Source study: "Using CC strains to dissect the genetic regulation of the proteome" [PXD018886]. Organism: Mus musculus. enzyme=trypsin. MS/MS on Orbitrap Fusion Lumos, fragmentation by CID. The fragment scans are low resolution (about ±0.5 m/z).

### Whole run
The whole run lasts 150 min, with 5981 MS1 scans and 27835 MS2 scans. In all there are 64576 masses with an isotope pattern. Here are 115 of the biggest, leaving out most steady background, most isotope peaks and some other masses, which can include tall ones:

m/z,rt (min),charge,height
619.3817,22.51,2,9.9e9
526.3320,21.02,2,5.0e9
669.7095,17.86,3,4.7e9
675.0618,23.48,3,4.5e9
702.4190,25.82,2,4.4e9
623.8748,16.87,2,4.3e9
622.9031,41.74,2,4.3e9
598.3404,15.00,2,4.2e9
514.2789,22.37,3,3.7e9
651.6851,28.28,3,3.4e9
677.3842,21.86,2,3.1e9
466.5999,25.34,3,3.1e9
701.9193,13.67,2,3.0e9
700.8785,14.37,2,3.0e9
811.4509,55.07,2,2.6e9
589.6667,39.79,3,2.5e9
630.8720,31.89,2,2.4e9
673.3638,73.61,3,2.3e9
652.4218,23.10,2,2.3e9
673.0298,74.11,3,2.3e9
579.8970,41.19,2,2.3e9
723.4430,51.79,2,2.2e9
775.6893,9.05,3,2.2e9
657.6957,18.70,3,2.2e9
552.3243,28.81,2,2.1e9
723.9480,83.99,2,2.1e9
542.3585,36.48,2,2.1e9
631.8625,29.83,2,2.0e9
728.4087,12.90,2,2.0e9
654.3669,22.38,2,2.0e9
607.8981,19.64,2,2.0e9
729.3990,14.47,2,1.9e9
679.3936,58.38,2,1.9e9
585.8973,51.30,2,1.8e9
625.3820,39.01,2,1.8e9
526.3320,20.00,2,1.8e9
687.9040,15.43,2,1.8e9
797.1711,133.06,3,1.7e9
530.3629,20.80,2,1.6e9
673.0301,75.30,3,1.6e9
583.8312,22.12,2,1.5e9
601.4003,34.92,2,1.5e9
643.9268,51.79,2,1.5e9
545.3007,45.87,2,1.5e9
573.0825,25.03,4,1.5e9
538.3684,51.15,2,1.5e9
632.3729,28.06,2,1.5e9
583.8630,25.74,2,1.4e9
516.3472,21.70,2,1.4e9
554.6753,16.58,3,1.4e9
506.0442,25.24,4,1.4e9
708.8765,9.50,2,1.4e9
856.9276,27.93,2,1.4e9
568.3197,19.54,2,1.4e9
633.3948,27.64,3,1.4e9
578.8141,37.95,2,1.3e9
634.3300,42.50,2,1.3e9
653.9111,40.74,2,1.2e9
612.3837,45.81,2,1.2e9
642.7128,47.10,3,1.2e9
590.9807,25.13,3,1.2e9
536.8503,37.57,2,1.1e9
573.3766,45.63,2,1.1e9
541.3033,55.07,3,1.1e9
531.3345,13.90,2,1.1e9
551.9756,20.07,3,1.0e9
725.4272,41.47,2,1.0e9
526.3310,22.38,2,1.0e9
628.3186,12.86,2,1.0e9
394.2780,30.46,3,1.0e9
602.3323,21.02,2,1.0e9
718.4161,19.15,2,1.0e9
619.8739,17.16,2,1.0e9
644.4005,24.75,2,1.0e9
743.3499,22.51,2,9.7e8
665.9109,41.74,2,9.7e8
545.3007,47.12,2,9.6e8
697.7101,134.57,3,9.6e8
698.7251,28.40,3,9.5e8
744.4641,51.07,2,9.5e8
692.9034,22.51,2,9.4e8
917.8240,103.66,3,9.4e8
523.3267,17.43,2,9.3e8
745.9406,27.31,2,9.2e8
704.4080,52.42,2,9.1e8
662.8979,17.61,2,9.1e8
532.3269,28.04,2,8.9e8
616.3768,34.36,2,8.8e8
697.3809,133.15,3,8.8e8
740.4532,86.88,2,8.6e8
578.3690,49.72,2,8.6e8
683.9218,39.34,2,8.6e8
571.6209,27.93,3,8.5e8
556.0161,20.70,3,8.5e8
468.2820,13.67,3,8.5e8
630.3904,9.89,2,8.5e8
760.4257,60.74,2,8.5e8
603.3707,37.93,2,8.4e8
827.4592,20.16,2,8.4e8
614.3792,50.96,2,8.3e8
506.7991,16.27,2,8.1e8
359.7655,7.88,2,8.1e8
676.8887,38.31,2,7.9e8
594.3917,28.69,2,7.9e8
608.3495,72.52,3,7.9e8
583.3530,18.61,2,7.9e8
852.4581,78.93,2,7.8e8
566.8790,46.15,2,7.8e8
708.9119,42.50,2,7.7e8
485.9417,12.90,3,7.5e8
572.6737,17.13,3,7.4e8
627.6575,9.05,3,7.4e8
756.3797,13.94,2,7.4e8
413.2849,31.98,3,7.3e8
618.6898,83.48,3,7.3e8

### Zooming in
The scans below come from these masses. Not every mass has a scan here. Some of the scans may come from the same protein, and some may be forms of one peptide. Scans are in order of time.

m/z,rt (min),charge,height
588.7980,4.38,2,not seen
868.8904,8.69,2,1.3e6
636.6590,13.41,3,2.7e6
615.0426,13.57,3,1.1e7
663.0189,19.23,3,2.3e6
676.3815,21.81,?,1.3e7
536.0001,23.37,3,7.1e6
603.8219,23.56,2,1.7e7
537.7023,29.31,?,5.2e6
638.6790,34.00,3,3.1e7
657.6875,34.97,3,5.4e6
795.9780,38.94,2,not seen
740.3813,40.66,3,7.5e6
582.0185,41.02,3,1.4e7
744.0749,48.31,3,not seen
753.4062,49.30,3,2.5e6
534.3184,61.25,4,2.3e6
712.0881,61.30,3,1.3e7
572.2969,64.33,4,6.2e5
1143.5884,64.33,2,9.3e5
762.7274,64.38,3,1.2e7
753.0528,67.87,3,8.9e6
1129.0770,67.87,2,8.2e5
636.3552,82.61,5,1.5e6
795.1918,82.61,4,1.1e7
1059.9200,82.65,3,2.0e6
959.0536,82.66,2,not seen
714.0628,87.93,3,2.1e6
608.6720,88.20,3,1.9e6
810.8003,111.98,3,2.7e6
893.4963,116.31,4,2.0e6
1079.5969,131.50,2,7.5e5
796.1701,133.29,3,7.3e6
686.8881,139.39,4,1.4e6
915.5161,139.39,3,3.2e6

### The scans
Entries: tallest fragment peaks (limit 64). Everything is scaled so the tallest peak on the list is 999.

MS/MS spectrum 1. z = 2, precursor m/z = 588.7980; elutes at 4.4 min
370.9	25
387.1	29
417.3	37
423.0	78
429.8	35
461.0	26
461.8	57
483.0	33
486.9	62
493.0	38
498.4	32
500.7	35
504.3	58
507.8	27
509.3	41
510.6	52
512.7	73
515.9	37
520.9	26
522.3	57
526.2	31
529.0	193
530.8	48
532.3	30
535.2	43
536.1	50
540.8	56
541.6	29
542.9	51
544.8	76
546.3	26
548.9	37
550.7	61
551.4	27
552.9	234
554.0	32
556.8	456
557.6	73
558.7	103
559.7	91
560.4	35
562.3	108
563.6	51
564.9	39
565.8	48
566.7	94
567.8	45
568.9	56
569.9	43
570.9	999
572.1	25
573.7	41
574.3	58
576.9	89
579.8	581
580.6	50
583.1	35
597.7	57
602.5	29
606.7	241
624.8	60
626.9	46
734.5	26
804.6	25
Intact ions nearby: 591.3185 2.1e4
Interpreted peaks: none made
Putative IDs: unknown

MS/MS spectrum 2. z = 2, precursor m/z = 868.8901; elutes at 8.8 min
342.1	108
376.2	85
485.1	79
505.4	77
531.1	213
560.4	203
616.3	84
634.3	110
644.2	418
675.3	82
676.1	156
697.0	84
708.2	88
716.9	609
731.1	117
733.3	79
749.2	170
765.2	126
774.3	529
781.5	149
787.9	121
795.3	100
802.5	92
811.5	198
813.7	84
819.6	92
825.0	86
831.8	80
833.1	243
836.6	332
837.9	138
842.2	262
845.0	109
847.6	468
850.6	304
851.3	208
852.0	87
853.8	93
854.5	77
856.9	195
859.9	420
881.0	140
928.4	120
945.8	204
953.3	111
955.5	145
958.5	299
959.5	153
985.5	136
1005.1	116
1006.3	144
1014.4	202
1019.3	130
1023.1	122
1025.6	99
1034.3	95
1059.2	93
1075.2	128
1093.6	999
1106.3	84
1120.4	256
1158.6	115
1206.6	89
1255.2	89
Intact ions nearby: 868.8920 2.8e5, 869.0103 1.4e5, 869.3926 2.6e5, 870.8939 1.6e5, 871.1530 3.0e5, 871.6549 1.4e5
Interpreted peaks: 1093.6 is y7, 716.9 is y10++, 774.3 is y11++, 859.9 is prec-H2O++, 644.2 is b5, 842.2 is b7-H2O, 531.1 is b4, 749.2 is y4, 1006.3 is y6, 731.1 is b6, 634.3 is y3, 1206.6 is y8, 376.2 is y1, 616.3 is y3-H2O or a5, 505.4 is y2
Putative IDs:
* [+42.0106]-M[+15.9949]DPEISEQDEEK[+229.1629]	99%

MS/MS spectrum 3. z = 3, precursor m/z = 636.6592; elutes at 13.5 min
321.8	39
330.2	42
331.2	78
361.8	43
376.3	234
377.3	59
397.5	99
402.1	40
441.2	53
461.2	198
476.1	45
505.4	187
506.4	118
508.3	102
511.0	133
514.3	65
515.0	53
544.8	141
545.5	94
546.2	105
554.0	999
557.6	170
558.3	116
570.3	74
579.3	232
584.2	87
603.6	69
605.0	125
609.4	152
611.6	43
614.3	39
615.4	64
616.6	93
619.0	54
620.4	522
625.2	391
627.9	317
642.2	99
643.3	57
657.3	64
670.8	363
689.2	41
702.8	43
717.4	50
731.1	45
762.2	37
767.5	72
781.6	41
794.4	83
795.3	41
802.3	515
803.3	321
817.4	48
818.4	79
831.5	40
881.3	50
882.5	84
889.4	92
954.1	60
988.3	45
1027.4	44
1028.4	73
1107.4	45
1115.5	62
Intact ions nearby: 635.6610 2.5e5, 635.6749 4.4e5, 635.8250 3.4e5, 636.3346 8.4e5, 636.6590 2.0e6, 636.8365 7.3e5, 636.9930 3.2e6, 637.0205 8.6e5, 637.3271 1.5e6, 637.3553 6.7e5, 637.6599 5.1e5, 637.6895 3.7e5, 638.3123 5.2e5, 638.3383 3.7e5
Interpreted peaks: 554.0 is y7++, 802.3 is b5, 803.3 is b5 isotope, 376.3 is y1, 505.4 is y2 or y6++, 557.6 is b8++, 544.8 is y7-H2O++, 642.2 is b4, 794.4 is y4, 331.2 is b1, 514.3 is b7++, 377.3 is y1 isotope, 881.3 is y5, 795.3 is y4 isotope
Putative IDs:
* [+229.1629]-TPTLC[+57.0215]PQSC[+57.0215]EEK[+229.1629]	99%

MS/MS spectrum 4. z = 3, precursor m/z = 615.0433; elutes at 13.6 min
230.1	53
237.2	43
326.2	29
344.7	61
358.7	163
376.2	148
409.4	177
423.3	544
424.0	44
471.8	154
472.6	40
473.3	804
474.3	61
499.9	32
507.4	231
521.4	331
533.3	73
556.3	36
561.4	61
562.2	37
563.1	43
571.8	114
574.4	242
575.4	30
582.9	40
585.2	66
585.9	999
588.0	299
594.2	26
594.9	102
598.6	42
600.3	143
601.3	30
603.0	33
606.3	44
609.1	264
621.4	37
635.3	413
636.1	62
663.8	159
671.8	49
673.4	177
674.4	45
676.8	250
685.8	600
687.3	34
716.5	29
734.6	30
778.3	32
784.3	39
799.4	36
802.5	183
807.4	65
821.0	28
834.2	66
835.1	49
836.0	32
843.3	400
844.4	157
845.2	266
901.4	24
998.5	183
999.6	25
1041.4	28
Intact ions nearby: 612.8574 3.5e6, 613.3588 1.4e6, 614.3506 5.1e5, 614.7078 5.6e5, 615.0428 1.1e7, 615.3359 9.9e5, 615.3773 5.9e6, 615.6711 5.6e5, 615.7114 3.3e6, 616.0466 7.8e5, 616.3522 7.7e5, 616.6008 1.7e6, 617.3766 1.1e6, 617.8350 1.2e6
Interpreted peaks: 585.9 is b6++, 473.3 is y2, 685.8 is b8++, 423.3 is b3++, 635.3 is b7++, 521.4 is b5++, 609.1 is prec-H2O+++, 676.8 is b8-H2O++, 574.4 is y3, 998.5 is y7, 802.5 is y5, 673.4 is y4, 358.7 is b2++, 471.8 is b4++, 376.2 is y1, 474.3 is y2 isotope, 674.4 is y4 isotope, 499.9 is y7++, 734.6 is b9++, 575.4 is y3 isotope, 716.5 is b2, 999.6 is y7 isotope
Putative IDs:
* [+229.1629]-K[+229.1629]EEPVEVTPK[+229.1629]	99%

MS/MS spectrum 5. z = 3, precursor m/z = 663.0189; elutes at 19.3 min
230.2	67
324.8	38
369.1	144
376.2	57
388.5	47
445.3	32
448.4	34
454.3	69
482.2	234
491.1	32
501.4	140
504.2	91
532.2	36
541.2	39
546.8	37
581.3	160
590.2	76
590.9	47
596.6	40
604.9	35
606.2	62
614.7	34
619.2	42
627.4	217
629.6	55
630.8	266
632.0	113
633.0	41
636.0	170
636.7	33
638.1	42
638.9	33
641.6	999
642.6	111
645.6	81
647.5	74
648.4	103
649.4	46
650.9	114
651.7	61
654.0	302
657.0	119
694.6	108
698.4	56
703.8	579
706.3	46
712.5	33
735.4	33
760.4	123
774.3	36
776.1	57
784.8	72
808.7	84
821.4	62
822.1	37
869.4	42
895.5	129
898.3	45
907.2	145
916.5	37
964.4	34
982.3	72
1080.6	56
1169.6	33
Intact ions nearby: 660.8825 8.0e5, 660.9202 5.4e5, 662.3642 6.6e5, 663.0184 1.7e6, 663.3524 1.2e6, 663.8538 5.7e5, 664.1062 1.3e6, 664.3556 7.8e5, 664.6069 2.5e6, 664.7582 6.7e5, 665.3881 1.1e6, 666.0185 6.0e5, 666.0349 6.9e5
Interpreted peaks: 703.8 is b11++, 482.2 is y4, 581.3 is y5, 907.2 is b15++, 369.1 is y3, 501.4 is b3, 895.5 is y8, 657.0 is prec-H2O+++, 694.6 is y6 or b11-H2O++, 648.4 is b4, 808.7 is y7, 647.5 is b10++, 1080.6 is y10, 649.4 is b4 isotope, 546.8 is b8++, 964.4 is b7, 448.4 is y8++
Putative IDs:
* [+229.1629]-VTAM[+15.9949]QMGQSNLVLGHR	85%
* [+229.1629]-VTAMQM[+15.9949]GQSNLVLGHR	10%
The doubt is over which residue is modified.

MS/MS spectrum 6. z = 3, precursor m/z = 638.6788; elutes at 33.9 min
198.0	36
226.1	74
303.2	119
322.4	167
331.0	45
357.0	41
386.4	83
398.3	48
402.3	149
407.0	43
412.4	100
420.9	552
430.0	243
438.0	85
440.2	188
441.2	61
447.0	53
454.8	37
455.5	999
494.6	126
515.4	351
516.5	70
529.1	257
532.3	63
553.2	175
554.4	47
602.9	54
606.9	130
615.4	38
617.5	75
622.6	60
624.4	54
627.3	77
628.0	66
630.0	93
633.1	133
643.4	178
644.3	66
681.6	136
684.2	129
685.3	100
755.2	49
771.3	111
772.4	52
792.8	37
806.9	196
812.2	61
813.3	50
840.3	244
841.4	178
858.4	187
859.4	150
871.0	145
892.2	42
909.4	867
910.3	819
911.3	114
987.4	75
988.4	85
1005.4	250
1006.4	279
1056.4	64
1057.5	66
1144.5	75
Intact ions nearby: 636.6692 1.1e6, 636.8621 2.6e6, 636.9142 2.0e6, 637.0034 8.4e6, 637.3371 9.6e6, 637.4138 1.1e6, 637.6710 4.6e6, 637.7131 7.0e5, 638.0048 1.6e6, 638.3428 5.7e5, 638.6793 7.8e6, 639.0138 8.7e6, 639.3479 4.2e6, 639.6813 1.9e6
Interpreted peaks: 455.5 is y7++, 909.4 is y7, 515.4 is b3, 1005.4 is b7, 840.3 is b6-H2O, 806.9 is b12++, 440.2 is y3, 858.4 is b6, 643.4 is b4, 553.2 is y4, 402.3 is b2, 681.6 is b10++, 606.9 is b9-H2O++, 684.2 is y5, 303.2 is y2 or a1, 771.3 is b5, 386.4 is b5++, 627.3 is y10-H2O++, 987.4 is b7-H2O, 516.5 is b3 isotope, 644.3 is b4 isotope, 1056.4 is y8, 812.2 is y6, 441.2 is y3 isotope, 772.4 is b5 isotope, 331.0 is b1
Putative IDs:
* [+229.1629]-TALQQSFPQMLHQR	99%

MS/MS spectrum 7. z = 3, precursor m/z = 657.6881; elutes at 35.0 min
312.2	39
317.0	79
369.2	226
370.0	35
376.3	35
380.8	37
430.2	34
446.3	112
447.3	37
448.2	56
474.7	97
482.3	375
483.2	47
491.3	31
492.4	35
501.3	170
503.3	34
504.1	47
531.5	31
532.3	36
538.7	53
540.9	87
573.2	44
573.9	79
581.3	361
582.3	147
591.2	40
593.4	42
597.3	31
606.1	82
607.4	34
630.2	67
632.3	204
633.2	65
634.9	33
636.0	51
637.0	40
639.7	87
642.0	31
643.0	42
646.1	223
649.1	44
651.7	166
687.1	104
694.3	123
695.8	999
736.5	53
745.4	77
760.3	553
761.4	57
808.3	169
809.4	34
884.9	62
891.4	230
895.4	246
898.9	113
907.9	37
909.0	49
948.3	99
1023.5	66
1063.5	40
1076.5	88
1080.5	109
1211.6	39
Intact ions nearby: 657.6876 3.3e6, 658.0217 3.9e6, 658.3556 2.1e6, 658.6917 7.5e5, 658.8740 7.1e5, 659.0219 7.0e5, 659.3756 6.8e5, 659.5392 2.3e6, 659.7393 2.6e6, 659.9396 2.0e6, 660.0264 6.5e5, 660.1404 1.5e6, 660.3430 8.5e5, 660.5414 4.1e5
Against scan 5, this peptide measures about 15.99 Da lighter. Shared peaks include that scan's b3, y3, y4, y5, y7, y8, y8++ and y10. Moved by the same mass, divided by the ion's charge: that scan's b4 to 632.3, b7 to 948.3, b8++ to 538.7, b10++ to 639.7, b11++ to 695.8.
Interpreted peaks: 695.8 is b11++, 760.3 is b5, 482.3 is y4, 581.3 is y5, 895.4 is y8, 891.4 is b6, 369.2 is y3, 632.3 is b4, 501.3 is b3, 808.3 is y7, 651.7 is prec-H2O+++, 694.3 is y6, 898.9 is b15++, 446.3 is b6++, 1080.5 is y10, 687.1 is b11-H2O++, 948.3 is b7, 474.7 is b7++, 1076.5 is b8, 540.9 is y10++, 639.7 is b10++, 606.1 is y11++, 745.4 is b12++, 1023.5 is y9, 633.2 is b4 isotope, 761.4 is b5 isotope, 448.2 is y8++, 538.7 is b8++, 1211.6 is y11, 312.2 is y2, 370.0 is y3 isotope, 430.2 is b2, 809.4 is y7 isotope
Putative IDs:
* [+229.1629]-VTAMQMGQSNLVLGHR	99%

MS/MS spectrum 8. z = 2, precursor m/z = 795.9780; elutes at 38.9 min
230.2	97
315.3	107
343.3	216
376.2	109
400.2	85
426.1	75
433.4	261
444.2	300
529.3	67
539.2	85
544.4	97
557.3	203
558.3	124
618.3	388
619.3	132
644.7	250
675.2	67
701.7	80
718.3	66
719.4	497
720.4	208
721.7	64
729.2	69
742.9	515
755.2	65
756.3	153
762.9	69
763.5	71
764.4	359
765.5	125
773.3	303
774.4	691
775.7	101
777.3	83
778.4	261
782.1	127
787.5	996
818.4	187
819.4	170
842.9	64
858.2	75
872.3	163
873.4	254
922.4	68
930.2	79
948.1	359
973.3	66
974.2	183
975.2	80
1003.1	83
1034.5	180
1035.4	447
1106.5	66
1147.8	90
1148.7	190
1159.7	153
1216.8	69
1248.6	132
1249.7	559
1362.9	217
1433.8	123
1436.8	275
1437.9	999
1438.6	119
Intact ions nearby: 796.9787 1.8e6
Interpreted peaks: 719.4 is y5, 618.3 is y4, 773.3 is b5, 444.2 is b2, 433.4 is y2, 343.3 is b1, 720.4 is y5 isotope, 557.3 is b3, 818.4 is y6, 1034.5 is y8, 872.3 is b6, 1248.6 is y10, 619.3 is y4 isotope, 376.2 is y1, 315.3 is a1, 544.4 is y3-NH3, 1147.8 is y9, 539.2 is b3-H2O, 426.1 is b2-H2O, 529.3 is a3
Putative IDs:
* [+229.1629]-LTLSEVTGQGK[+229.1629]	99%

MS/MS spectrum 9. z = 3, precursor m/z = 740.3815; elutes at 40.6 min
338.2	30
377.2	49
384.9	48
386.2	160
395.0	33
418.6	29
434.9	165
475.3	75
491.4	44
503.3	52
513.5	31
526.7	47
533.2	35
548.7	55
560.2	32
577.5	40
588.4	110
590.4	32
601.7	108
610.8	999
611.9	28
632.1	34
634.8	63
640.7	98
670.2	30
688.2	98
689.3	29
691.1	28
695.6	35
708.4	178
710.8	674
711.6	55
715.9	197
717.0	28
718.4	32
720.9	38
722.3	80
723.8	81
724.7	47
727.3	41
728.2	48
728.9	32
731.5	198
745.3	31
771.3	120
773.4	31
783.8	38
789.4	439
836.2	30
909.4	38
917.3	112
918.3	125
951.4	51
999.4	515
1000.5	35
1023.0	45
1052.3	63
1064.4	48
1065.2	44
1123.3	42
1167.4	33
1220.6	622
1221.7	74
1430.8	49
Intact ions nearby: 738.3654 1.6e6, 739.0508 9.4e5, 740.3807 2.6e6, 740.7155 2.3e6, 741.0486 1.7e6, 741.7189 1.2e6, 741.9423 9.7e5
Interpreted peaks: 610.8 is y10++, 1220.6 is y10, 999.4 is b8, 789.4 is b6, 715.9 is y12++, 771.3 is b6-H2O, 588.4 is y4, 601.7 is y10-H2O++, 688.2 is b5, 1221.7 is y10 isotope, 634.8 is b11++, 503.3 is b3, 951.4 is y7, 1430.8 is y12, 1023.0 is b17++, 1000.5 is b8 isotope, 718.4 is y5-NH3, 560.2 is b4, 338.2 is y2, 689.3 is b5 isotope
Putative IDs:
* [+229.1629]-SGEGQTPIPATDTFLHYR	99%

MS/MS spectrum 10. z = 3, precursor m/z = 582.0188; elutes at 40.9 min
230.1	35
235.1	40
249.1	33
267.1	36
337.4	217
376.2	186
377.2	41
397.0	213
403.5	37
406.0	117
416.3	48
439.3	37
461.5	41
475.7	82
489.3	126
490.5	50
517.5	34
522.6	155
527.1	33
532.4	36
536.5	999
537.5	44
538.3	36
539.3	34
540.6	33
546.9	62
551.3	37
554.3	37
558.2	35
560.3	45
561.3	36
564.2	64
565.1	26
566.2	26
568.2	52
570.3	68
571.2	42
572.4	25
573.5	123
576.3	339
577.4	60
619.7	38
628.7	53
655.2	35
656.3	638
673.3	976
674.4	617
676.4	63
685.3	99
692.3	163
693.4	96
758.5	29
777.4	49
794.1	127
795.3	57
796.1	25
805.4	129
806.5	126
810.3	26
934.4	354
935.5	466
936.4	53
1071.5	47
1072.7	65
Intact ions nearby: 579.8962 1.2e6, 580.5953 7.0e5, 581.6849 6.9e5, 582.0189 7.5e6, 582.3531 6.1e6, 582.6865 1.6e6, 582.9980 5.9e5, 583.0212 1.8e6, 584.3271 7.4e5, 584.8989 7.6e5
Interpreted peaks: 536.5 is b7++, 673.3 is y4, 934.4 is b6, 576.3 is y3, 337.4 is y4++, 397.0 is y5-H2O++ or y5-NH3++, 376.2 is y1, 692.3 is b4, 805.4 is b5, 489.3 is y2, 406.0 is y5++, 685.3 is b10++, 693.4 is b4 isotope, 577.4 is y3 isotope, 490.5 is y2 isotope, 416.3 is b2, 1071.5 is b7, 377.2 is y1 isotope, 551.3 is a3
Putative IDs:
* [+229.1629]-SVYLIEHPSLK[+229.1629]	99%

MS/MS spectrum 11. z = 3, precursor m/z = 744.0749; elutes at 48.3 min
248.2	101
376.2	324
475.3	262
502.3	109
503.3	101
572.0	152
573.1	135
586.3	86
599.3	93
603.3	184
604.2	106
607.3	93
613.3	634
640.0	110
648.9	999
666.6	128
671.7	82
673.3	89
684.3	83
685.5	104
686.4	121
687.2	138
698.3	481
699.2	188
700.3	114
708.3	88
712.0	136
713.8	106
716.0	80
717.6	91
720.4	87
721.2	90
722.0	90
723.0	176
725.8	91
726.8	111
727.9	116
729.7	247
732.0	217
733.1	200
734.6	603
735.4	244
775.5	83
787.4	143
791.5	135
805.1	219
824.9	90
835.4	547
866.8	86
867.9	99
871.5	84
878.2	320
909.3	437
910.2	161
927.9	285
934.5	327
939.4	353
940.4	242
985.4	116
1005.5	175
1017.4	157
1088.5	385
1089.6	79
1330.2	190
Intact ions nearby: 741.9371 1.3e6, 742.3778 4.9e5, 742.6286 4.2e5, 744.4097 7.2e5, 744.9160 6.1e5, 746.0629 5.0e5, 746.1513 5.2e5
Interpreted peaks: 648.9 is b10++, 613.3 is b9++, 835.4 is y5, 698.3 is b11++, 1088.5 is b8, 934.5 is y6, 376.2 is y1, 878.2 is b14++, 927.9 is b15++, 475.3 is y2, 603.3 is y3, 1005.5 is y7, 1017.4 is b7, 572.0 is y8++, 687.2 is b4, 640.0 is b10-H2O++, 607.3 is y9++, 586.3 is y3-NH3, 1089.6 is b8 isotope
Putative IDs:
* [+229.1629]-AC[+57.0215]LLSNEAHAVTMQVK[+229.1629]	99%

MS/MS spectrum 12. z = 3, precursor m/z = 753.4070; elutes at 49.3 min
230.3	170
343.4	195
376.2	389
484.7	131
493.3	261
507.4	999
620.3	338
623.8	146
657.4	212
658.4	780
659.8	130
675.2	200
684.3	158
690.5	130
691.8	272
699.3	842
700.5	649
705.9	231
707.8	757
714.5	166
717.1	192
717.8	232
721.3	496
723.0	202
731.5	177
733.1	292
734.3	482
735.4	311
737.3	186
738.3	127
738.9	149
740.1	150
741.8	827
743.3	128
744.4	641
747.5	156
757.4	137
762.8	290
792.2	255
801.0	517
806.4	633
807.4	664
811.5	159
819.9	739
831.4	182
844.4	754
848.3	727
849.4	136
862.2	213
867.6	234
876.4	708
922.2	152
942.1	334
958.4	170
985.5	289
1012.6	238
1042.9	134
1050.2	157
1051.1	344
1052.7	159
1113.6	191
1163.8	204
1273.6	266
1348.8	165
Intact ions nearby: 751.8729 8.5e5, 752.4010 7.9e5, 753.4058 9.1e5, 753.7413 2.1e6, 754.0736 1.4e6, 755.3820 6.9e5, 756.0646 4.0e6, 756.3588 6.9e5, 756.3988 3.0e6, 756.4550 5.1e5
Interpreted peaks: 658.4 is b4, 707.8 is y10++, 844.4 is b6, 819.9 is b13++, 848.3 is y5, 876.4 is b14++, 801.0 is y12++, 734.3 is y4, 376.2 is y1, 620.3 is y3, 942.1 is b15++, 762.8 is b12++, 985.5 is y6, 1273.6 is b10, 493.3 is y6++, 1012.6 is b8, 705.9 is b11++, 1113.6 is b9, 831.4 is y5-NH3, 958.4 is y15++, 747.5 is prec-H2O+++, 623.8 is y8++, 757.4 is b5, 849.4 is y5 isotope, 659.8 is y9++
Putative IDs:
* [+229.1629]-LSLDVSPATC[+57.0215]HNNIMK[+229.1629]	99%

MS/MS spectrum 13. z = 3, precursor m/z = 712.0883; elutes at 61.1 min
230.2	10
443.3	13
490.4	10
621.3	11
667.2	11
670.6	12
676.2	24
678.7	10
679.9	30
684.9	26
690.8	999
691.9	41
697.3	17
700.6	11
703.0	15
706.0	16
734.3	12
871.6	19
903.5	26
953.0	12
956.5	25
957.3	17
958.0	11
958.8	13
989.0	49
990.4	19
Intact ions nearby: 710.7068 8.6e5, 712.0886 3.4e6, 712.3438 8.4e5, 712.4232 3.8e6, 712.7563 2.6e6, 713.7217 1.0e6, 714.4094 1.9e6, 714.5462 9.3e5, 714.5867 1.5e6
Interpreted peaks: 903.5 is y14++
Putative IDs:
* [+229.1629]-VSVTIRPGM[+15.9949]TLLMNK[+229.1629]	90%

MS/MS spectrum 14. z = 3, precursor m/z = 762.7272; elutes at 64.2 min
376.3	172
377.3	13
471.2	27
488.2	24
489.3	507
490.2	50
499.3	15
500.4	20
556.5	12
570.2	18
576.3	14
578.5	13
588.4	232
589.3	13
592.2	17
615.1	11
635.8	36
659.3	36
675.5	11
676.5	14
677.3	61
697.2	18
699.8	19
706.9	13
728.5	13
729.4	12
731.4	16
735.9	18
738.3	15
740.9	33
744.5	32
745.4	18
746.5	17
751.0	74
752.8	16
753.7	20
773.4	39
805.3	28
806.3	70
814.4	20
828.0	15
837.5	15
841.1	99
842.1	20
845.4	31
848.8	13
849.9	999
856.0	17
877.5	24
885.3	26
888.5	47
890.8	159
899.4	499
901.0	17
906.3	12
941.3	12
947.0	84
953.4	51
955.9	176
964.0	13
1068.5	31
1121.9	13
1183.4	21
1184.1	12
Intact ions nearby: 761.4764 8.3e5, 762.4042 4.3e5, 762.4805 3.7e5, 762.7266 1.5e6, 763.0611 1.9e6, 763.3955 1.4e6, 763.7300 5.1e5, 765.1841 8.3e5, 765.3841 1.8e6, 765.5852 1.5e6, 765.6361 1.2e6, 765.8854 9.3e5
Interpreted peaks: 849.9 is b13++, 489.3 is y2, 899.4 is b14++, 588.4 is y3, 955.9 is b15++, 376.3 is y1, 890.8 is b14-H2O++ or b14-NH3++, 841.1 is b13-H2O++, 947.0 is b15-H2O++, 806.3 is b5, 677.3 is b4, 953.4 is b6, 490.2 is y2 isotope, 888.5 is y6, 773.4 is y5, 635.8 is b9++, 740.9 is y11++, 1068.5 is b7, 471.2 is y2-H2O, 1183.4 is b8, 589.3 is y3 isotope, 377.3 is y1 isotope
Putative IDs:
* [+229.1629]-SFNVEFDDSQDNAVLK[+229.1629]	99%

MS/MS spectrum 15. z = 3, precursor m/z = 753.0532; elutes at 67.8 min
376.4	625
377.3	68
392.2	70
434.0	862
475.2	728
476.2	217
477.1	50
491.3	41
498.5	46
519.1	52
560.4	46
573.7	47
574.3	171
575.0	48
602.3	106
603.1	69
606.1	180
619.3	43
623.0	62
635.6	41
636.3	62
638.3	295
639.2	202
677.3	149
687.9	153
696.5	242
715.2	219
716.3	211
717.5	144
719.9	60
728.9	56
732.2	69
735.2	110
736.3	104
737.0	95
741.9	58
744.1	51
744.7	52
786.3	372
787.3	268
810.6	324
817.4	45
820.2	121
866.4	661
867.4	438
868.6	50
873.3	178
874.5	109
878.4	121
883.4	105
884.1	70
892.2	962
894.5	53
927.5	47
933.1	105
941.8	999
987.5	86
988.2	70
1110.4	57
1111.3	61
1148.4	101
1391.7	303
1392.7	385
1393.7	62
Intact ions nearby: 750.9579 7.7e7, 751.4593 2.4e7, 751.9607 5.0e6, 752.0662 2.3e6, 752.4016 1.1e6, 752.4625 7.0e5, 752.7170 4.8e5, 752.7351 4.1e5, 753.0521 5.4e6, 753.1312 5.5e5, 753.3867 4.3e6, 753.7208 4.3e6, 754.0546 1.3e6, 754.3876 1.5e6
Interpreted peaks: 941.8 is b14++, 892.2 is b13++, 434.0 is y5++, 475.2 is y2, 866.4 is y5, 376.4 is y1, 867.4 is y5 isotope, 786.3 is b5, 810.6 is b12++, 1391.7 is b10, 638.3 is y3, 696.5 is b10++, 715.2 is b4, 476.2 is y2 isotope, 873.3 is b6, 574.3 is b8++ or a3, 878.4 is y13++, 602.3 is b3, 987.5 is b7, 377.3 is y1 isotope, 1110.4 is y7, 744.7 is b11++, 498.5 is y6++, 635.6 is y8++
Putative IDs:
* [+229.1629]-LC[+57.0215]VLASNC[+57.0215]DEPMYVK[+229.1629]	99%

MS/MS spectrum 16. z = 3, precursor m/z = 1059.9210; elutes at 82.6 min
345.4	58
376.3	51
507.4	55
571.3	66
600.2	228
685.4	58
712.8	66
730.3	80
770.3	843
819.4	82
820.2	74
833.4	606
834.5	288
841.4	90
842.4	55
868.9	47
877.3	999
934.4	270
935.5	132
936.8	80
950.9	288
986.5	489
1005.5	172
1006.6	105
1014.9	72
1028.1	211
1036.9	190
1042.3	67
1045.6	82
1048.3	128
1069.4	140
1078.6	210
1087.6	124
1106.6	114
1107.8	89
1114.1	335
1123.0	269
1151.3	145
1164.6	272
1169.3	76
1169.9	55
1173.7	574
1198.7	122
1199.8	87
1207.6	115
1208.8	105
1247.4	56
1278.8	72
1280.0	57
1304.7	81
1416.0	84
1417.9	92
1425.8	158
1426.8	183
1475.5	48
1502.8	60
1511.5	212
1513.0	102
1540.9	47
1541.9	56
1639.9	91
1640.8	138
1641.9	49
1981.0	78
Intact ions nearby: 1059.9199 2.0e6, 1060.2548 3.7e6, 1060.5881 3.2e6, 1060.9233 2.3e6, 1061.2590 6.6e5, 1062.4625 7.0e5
Interpreted peaks: 877.3 is b12++, 833.4 is y5, 986.5 is b14++, 1114.1 is b17-H2O++ or b17-NH3++, 834.5 is y5 isotope, 950.9 is b13++, 1164.6 is b18-NH3++ or b18-H2O++, 934.4 is y6, 1123.0 is b17++, 600.2 is b7++, 1028.1 is b15-NH3++ or b15-H2O++, 1078.6 is b16-NH3++ or b16-H2O++, 1036.9 is b15++, 1005.5 is y7, 1425.8 is y11, 935.5 is y6 isotope, 1198.7 is b7, 1207.6 is y9, 1106.6 is y8, 1006.6 is y7 isotope, 1639.9 is y13, 841.4 is b6, 1199.8 is b7 isotope, 819.4 is b11++, 1304.7 is y20++, 1169.3 is y17++, 571.3 is b3, 345.4 is b1, 685.4 is b4, 1247.4 is y19++, 1541.9 is y12 isotope, 507.4 is y2, 842.4 is b6 isotope, 376.3 is y1, 1540.9 is y12
Putative IDs:
* [+229.1629]-DLLNGVK[+229.1629]PQDVDFATTATPTQMK[+229.1629]	99%

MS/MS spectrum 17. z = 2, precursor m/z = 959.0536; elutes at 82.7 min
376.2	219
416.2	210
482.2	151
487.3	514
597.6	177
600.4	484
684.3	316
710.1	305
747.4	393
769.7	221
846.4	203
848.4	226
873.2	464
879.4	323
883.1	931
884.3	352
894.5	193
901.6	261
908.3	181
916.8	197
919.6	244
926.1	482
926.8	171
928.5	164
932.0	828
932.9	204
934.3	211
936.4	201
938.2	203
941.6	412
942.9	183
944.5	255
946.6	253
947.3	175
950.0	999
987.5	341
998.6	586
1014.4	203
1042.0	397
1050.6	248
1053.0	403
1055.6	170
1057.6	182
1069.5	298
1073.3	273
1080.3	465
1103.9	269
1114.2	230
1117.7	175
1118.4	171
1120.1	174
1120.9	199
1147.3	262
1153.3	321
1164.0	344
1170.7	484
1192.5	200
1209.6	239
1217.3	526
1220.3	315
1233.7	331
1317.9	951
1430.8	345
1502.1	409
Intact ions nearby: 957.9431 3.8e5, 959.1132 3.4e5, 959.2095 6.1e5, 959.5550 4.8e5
Interpreted peaks: 950.0 is prec-H2O++, 1317.9 is y12, 998.6 is y9, 487.3 is b3, 600.4 is b4, 1170.7 is y11, 941.6 is y8, 1502.1 is y14, 747.4 is b5, 1430.8 is y13, 1233.7 is b10, 684.3 is y6, 1069.5 is y10, 901.6 is b7-H2O, 919.6 is b7, 848.4 is b6, 416.2 is b2, 597.6 is y5
Putative IDs:
* [+229.1629]-SVAIFTAGQESPIVLR	99%

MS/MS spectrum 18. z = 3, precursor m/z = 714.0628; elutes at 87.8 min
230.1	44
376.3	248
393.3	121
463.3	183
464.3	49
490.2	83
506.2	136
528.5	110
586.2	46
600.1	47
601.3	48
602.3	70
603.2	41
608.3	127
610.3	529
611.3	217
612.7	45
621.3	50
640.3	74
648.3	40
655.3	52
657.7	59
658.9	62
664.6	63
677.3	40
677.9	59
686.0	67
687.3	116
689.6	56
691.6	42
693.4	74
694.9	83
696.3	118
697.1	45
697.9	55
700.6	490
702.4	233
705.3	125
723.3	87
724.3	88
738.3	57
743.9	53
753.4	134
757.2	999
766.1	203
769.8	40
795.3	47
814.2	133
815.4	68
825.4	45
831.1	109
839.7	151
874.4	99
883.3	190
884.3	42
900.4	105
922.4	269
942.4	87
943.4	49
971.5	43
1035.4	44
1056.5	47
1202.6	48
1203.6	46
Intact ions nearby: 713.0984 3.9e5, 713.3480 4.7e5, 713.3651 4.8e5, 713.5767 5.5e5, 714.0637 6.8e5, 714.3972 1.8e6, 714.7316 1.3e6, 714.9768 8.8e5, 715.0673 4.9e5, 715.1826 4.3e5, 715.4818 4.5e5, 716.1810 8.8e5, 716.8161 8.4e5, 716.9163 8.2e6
Interpreted peaks: 757.2 is b11-H2O++, 610.3 is y3, 700.6 is b10-H2O++, 376.3 is y1, 611.3 is y3 isotope, 766.1 is b11++, 463.3 is y2, 839.7 is b12++, 814.2 is b5, 705.3 is y4-H2O, 528.5 is b7++, 723.3 is y4, 942.4 is b6, 602.3 is b3, 815.4 is b5 isotope, 658.9 is b9++, 943.4 is b6 isotope, 464.3 is y2 isotope, 1202.6 is b8, 769.8 is y11++
Putative IDs:
* [+229.1629]-EDQVIQLM[+15.9949]NTIFSK[+229.1629]	99%

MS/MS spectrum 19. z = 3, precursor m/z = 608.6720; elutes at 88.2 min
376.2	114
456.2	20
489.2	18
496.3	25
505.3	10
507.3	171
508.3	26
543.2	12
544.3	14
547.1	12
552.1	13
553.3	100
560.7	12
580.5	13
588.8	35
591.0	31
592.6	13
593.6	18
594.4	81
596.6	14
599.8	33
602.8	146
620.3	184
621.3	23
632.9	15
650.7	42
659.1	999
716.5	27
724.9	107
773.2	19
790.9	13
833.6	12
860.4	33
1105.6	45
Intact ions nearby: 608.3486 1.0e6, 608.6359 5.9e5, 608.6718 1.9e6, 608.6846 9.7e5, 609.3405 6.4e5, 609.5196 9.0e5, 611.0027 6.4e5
Interpreted peaks: 659.1 is b10++, 620.3 is y3, 507.3 is y2, 376.2 is y1, 724.9 is b11++, 553.3 is b8++, 1105.6 is b8, 860.4 is b6, 508.3 is y2 isotope, 496.3 is b7++, 621.3 is y3 isotope
Putative IDs:
* [+229.1629]-LLSDSDMNVLMK[+229.1629]	99%

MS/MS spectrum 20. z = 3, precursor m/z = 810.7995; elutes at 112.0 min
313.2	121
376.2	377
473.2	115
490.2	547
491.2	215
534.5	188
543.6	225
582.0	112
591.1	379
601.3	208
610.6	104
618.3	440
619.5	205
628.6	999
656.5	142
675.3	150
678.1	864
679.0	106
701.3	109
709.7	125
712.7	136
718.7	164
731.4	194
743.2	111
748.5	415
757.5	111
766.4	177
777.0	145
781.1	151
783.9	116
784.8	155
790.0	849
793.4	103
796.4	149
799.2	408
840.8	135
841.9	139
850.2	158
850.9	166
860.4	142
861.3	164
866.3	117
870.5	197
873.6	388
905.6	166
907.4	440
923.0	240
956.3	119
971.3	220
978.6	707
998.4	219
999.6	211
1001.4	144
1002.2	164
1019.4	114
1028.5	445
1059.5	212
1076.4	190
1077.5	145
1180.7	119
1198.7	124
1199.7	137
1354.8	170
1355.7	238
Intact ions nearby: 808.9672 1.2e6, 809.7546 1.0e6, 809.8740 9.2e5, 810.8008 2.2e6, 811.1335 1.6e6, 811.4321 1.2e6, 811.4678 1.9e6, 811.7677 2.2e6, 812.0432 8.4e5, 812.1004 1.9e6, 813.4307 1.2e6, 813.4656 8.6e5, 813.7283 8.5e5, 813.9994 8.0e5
Interpreted peaks: 628.6 is b10++, 678.1 is b11++, 490.2 is y2, 1028.5 is b17++, 907.4 is b15++, 618.3 is y3, 591.1 is b9-H2O++, 376.2 is y1, 998.4 is b7, 491.2 is y2 isotope, 1059.5 is y7-NH3, 601.3 is y3-NH3, 619.5 is y3 isotope, 870.5 is b6, 731.4 is y4, 1076.4 is y7, 1354.8 is b11, 850.9 is b14++, 781.1 is y12++, 777.0 is b13-H2O++, 1077.5 is y7 isotope, 656.5 is b4, 860.4 is y5, 1198.7 is b9, 1180.7 is b9-H2O, 473.2 is y2-NH3, 757.5 is b5
Putative IDs:
* [+229.1629]-AIELTLQSLGVSEELQNK[+229.1629]	99%

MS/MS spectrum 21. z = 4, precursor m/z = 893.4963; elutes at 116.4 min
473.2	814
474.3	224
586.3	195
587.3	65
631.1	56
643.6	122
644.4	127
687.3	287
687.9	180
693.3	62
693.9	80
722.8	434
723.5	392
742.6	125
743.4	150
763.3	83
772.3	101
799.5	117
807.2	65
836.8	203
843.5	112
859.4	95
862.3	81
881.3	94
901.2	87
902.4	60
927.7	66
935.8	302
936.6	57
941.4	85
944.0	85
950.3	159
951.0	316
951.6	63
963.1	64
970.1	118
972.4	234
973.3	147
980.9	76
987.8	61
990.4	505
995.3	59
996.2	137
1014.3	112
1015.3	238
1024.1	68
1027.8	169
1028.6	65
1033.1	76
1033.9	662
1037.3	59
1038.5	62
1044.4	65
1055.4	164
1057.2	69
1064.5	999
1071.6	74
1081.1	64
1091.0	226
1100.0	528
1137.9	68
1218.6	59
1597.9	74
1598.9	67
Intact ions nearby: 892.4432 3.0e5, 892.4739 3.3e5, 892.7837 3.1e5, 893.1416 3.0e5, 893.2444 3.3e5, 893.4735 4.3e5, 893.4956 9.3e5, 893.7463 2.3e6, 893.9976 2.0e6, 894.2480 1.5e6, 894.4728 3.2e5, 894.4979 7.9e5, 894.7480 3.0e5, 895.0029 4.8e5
Interpreted peaks: 1064.5 is b19++, 473.2 is y2, 1100.0 is b20++, 990.4 is b7, 722.8 is y11++, 951.0 is b16++, 687.3 is y10++, 972.4 is b7-H2O, 474.3 is y2 isotope, 586.3 is y3, 973.3 is b7-H2O isotope, 970.1 is b17-H2O++, 1014.3 is b18++, 772.3 is y12++, 944.0 is y16++, 941.4 is b16-H2O++, 862.3 is b6, 987.8 is y17++
Putative IDs:
* [+229.1629]-IFDGSLQPQAVVISNTGAVAPQVDQGYLPK[+229.1629]	90%

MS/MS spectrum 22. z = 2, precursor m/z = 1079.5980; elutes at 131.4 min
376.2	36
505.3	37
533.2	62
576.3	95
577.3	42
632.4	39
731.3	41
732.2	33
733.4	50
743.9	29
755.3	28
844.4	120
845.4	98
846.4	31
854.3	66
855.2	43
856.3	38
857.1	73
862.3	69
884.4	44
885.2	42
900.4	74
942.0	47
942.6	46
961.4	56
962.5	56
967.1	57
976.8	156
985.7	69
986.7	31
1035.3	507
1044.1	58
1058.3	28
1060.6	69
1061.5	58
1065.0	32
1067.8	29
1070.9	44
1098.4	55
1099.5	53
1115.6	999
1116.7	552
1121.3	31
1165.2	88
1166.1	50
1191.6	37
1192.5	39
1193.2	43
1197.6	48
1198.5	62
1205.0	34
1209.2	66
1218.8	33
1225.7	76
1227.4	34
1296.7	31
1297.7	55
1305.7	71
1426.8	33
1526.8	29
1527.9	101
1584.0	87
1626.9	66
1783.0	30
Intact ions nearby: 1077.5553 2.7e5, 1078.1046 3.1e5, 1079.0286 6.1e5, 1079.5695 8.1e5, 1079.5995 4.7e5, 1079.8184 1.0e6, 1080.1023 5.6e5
Interpreted peaks: 844.4 is b6-H2O, 576.3 is y3, 1060.6 is b8, 862.3 is b6, 854.3 is y5, 533.2 is b3, 1061.5 is b8 isotope, 961.4 is b7, 1098.4 is y7, 733.4 is b5, 1197.6 is y8, 855.2 is y5 isotope, 577.3 is y3 isotope, 632.4 is b4, 1191.6 is b9, 376.2 is y1, 1296.7 is y9
Putative IDs:
* [+229.1629]-FGVVTEVVMIYDAEK[+229.1629]	90%

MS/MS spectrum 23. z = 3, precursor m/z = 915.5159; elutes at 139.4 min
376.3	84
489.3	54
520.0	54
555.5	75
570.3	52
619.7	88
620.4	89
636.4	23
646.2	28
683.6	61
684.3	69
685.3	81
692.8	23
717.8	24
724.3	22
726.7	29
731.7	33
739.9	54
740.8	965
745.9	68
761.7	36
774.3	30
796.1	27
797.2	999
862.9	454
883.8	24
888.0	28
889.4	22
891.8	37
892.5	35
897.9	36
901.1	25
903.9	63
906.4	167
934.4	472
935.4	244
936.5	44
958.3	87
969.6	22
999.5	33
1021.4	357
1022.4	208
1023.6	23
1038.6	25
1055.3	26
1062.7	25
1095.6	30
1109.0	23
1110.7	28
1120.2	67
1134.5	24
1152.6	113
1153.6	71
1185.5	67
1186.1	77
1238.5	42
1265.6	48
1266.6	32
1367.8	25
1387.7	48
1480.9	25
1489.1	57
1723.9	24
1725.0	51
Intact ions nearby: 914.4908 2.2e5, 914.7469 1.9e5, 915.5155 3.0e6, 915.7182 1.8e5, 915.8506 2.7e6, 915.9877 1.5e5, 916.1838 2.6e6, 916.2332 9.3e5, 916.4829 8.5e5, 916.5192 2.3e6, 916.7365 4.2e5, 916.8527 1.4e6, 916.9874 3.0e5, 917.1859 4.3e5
Interpreted peaks: 797.2 is b12++, 740.8 is b11++, 934.4 is y6, 862.9 is b13++, 1021.4 is y7, 935.4 is y6 isotope, 1022.4 is y7 isotope, 906.4 is b14++, 1152.6 is y8, 619.7 is b9++, 376.3 is y1, 1153.6 is y8 isotope, 489.3 is y2, 570.3 is b3, 1265.6 is y9, 1238.5 is b9, 892.5 is b6-NH3, 1266.6 is y9 isotope, 1038.6 is b7, 1134.5 is y8-H2O, 1723.9 is b13, 636.4 is y3
Putative IDs:
* [+229.1629]-LLNPEIEAEQILMSPNSFIK[+229.1629]	99%

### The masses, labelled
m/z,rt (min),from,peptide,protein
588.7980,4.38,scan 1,unassigned,-
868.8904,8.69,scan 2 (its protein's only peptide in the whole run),[+42.0106]-M[+15.9949]DPEISEQDEEK[+229.1629],Rfesd (rests on one peptide)
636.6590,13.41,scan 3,[+229.1629]-TPTLC[+57.0215]PQSC[+57.0215]EEK[+229.1629],Vwf
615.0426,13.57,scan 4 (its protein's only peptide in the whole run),[+229.1629]-K[+229.1629]EEPVEVTPK[+229.1629],Surf6 (rests on one peptide)
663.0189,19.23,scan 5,[+229.1629]-VTAM[+15.9949]QMGQSNLVLGHR (site uncertain),Nup210
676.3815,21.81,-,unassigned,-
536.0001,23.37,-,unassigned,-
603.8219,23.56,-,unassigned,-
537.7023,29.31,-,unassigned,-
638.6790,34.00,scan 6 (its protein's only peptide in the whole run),[+229.1629]-TALQQSFPQMLHQR,Dcaf11 (rests on one peptide)
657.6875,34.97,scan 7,[+229.1629]-VTAMQMGQSNLVLGHR,Nup210
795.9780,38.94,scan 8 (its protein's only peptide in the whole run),[+229.1629]-LTLSEVTGQGK[+229.1629],Fv4 (rests on one peptide)
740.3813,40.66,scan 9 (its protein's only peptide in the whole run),[+229.1629]-SGEGQTPIPATDTFLHYR,Rgl3 (rests on one peptide)
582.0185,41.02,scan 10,[+229.1629]-SVYLIEHPSLK[+229.1629],Aspa
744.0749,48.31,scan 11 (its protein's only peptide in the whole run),[+229.1629]-AC[+57.0215]LLSNEAHAVTMQVK[+229.1629],Recql (rests on one peptide)
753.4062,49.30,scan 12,[+229.1629]-LSLDVSPATC[+57.0215]HNNIMK[+229.1629],Vwf
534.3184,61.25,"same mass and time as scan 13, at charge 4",[+229.1629]-VSVTIRPGM[+15.9949]TLLMNK[+229.1629],Ddt
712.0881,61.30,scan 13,[+229.1629]-VSVTIRPGM[+15.9949]TLLMNK[+229.1629],Ddt
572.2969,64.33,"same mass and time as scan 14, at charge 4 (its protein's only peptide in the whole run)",[+229.1629]-SFNVEFDDSQDNAVLK[+229.1629],Ca2 (rests on one peptide)
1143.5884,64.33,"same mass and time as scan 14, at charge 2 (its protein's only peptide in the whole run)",[+229.1629]-SFNVEFDDSQDNAVLK[+229.1629],Ca2 (rests on one peptide)
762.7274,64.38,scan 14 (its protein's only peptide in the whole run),[+229.1629]-SFNVEFDDSQDNAVLK[+229.1629],Ca2 (rests on one peptide)
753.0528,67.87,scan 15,[+229.1629]-LC[+57.0215]VLASNC[+57.0215]DEPMYVK[+229.1629],Rps12
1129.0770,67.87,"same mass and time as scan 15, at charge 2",[+229.1629]-LC[+57.0215]VLASNC[+57.0215]DEPMYVK[+229.1629],Rps12
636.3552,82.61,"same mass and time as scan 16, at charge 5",[+229.1629]-DLLNGVK[+229.1629]PQDVDFATTATPTQMK[+229.1629],Trnt1
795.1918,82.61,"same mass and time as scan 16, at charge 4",[+229.1629]-DLLNGVK[+229.1629]PQDVDFATTATPTQMK[+229.1629],Trnt1
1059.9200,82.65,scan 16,[+229.1629]-DLLNGVK[+229.1629]PQDVDFATTATPTQMK[+229.1629],Trnt1
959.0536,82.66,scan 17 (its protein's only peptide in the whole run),[+229.1629]-SVAIFTAGQESPIVLR,Ubr5 (rests on one peptide)
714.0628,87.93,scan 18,[+229.1629]-EDQVIQLM[+15.9949]NTIFSK[+229.1629],Rpn2
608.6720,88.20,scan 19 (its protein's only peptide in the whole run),[+229.1629]-LLSDSDMNVLMK[+229.1629],Armc8 (rests on one peptide)
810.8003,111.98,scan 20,[+229.1629]-AIELTLQSLGVSEELQNK[+229.1629],Mertk
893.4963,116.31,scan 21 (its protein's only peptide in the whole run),[+229.1629]-IFDGSLQPQAVVISNTGAVAPQVDQGYLPK[+229.1629],Arhgap29 (rests on one peptide)
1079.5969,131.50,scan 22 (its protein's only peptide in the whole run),[+229.1629]-FGVVTEVVMIYDAEK[+229.1629],Dazap1 (rests on one peptide)
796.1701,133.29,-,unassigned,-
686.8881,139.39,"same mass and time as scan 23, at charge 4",[+229.1629]-LLNPEIEAEQILMSPNSFIK[+229.1629],Nup210
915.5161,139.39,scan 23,[+229.1629]-LLNPEIEAEQILMSPNSFIK[+229.1629],Nup210

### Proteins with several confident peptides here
- Scans 3 and 12: 2 peptides of von Willebrand factor (Vwf, Q8CIZ8). These scans cover residues 1037-1052 and 1122-1133 of its 2813 residues.
- Scans 5, 7 and 23: 2 peptides of Nuclear pore membrane glycoprotein 210 (Nup210, Q9QY81). These scans cover residues 310-325 and 1288-1307 of its 1886 residues.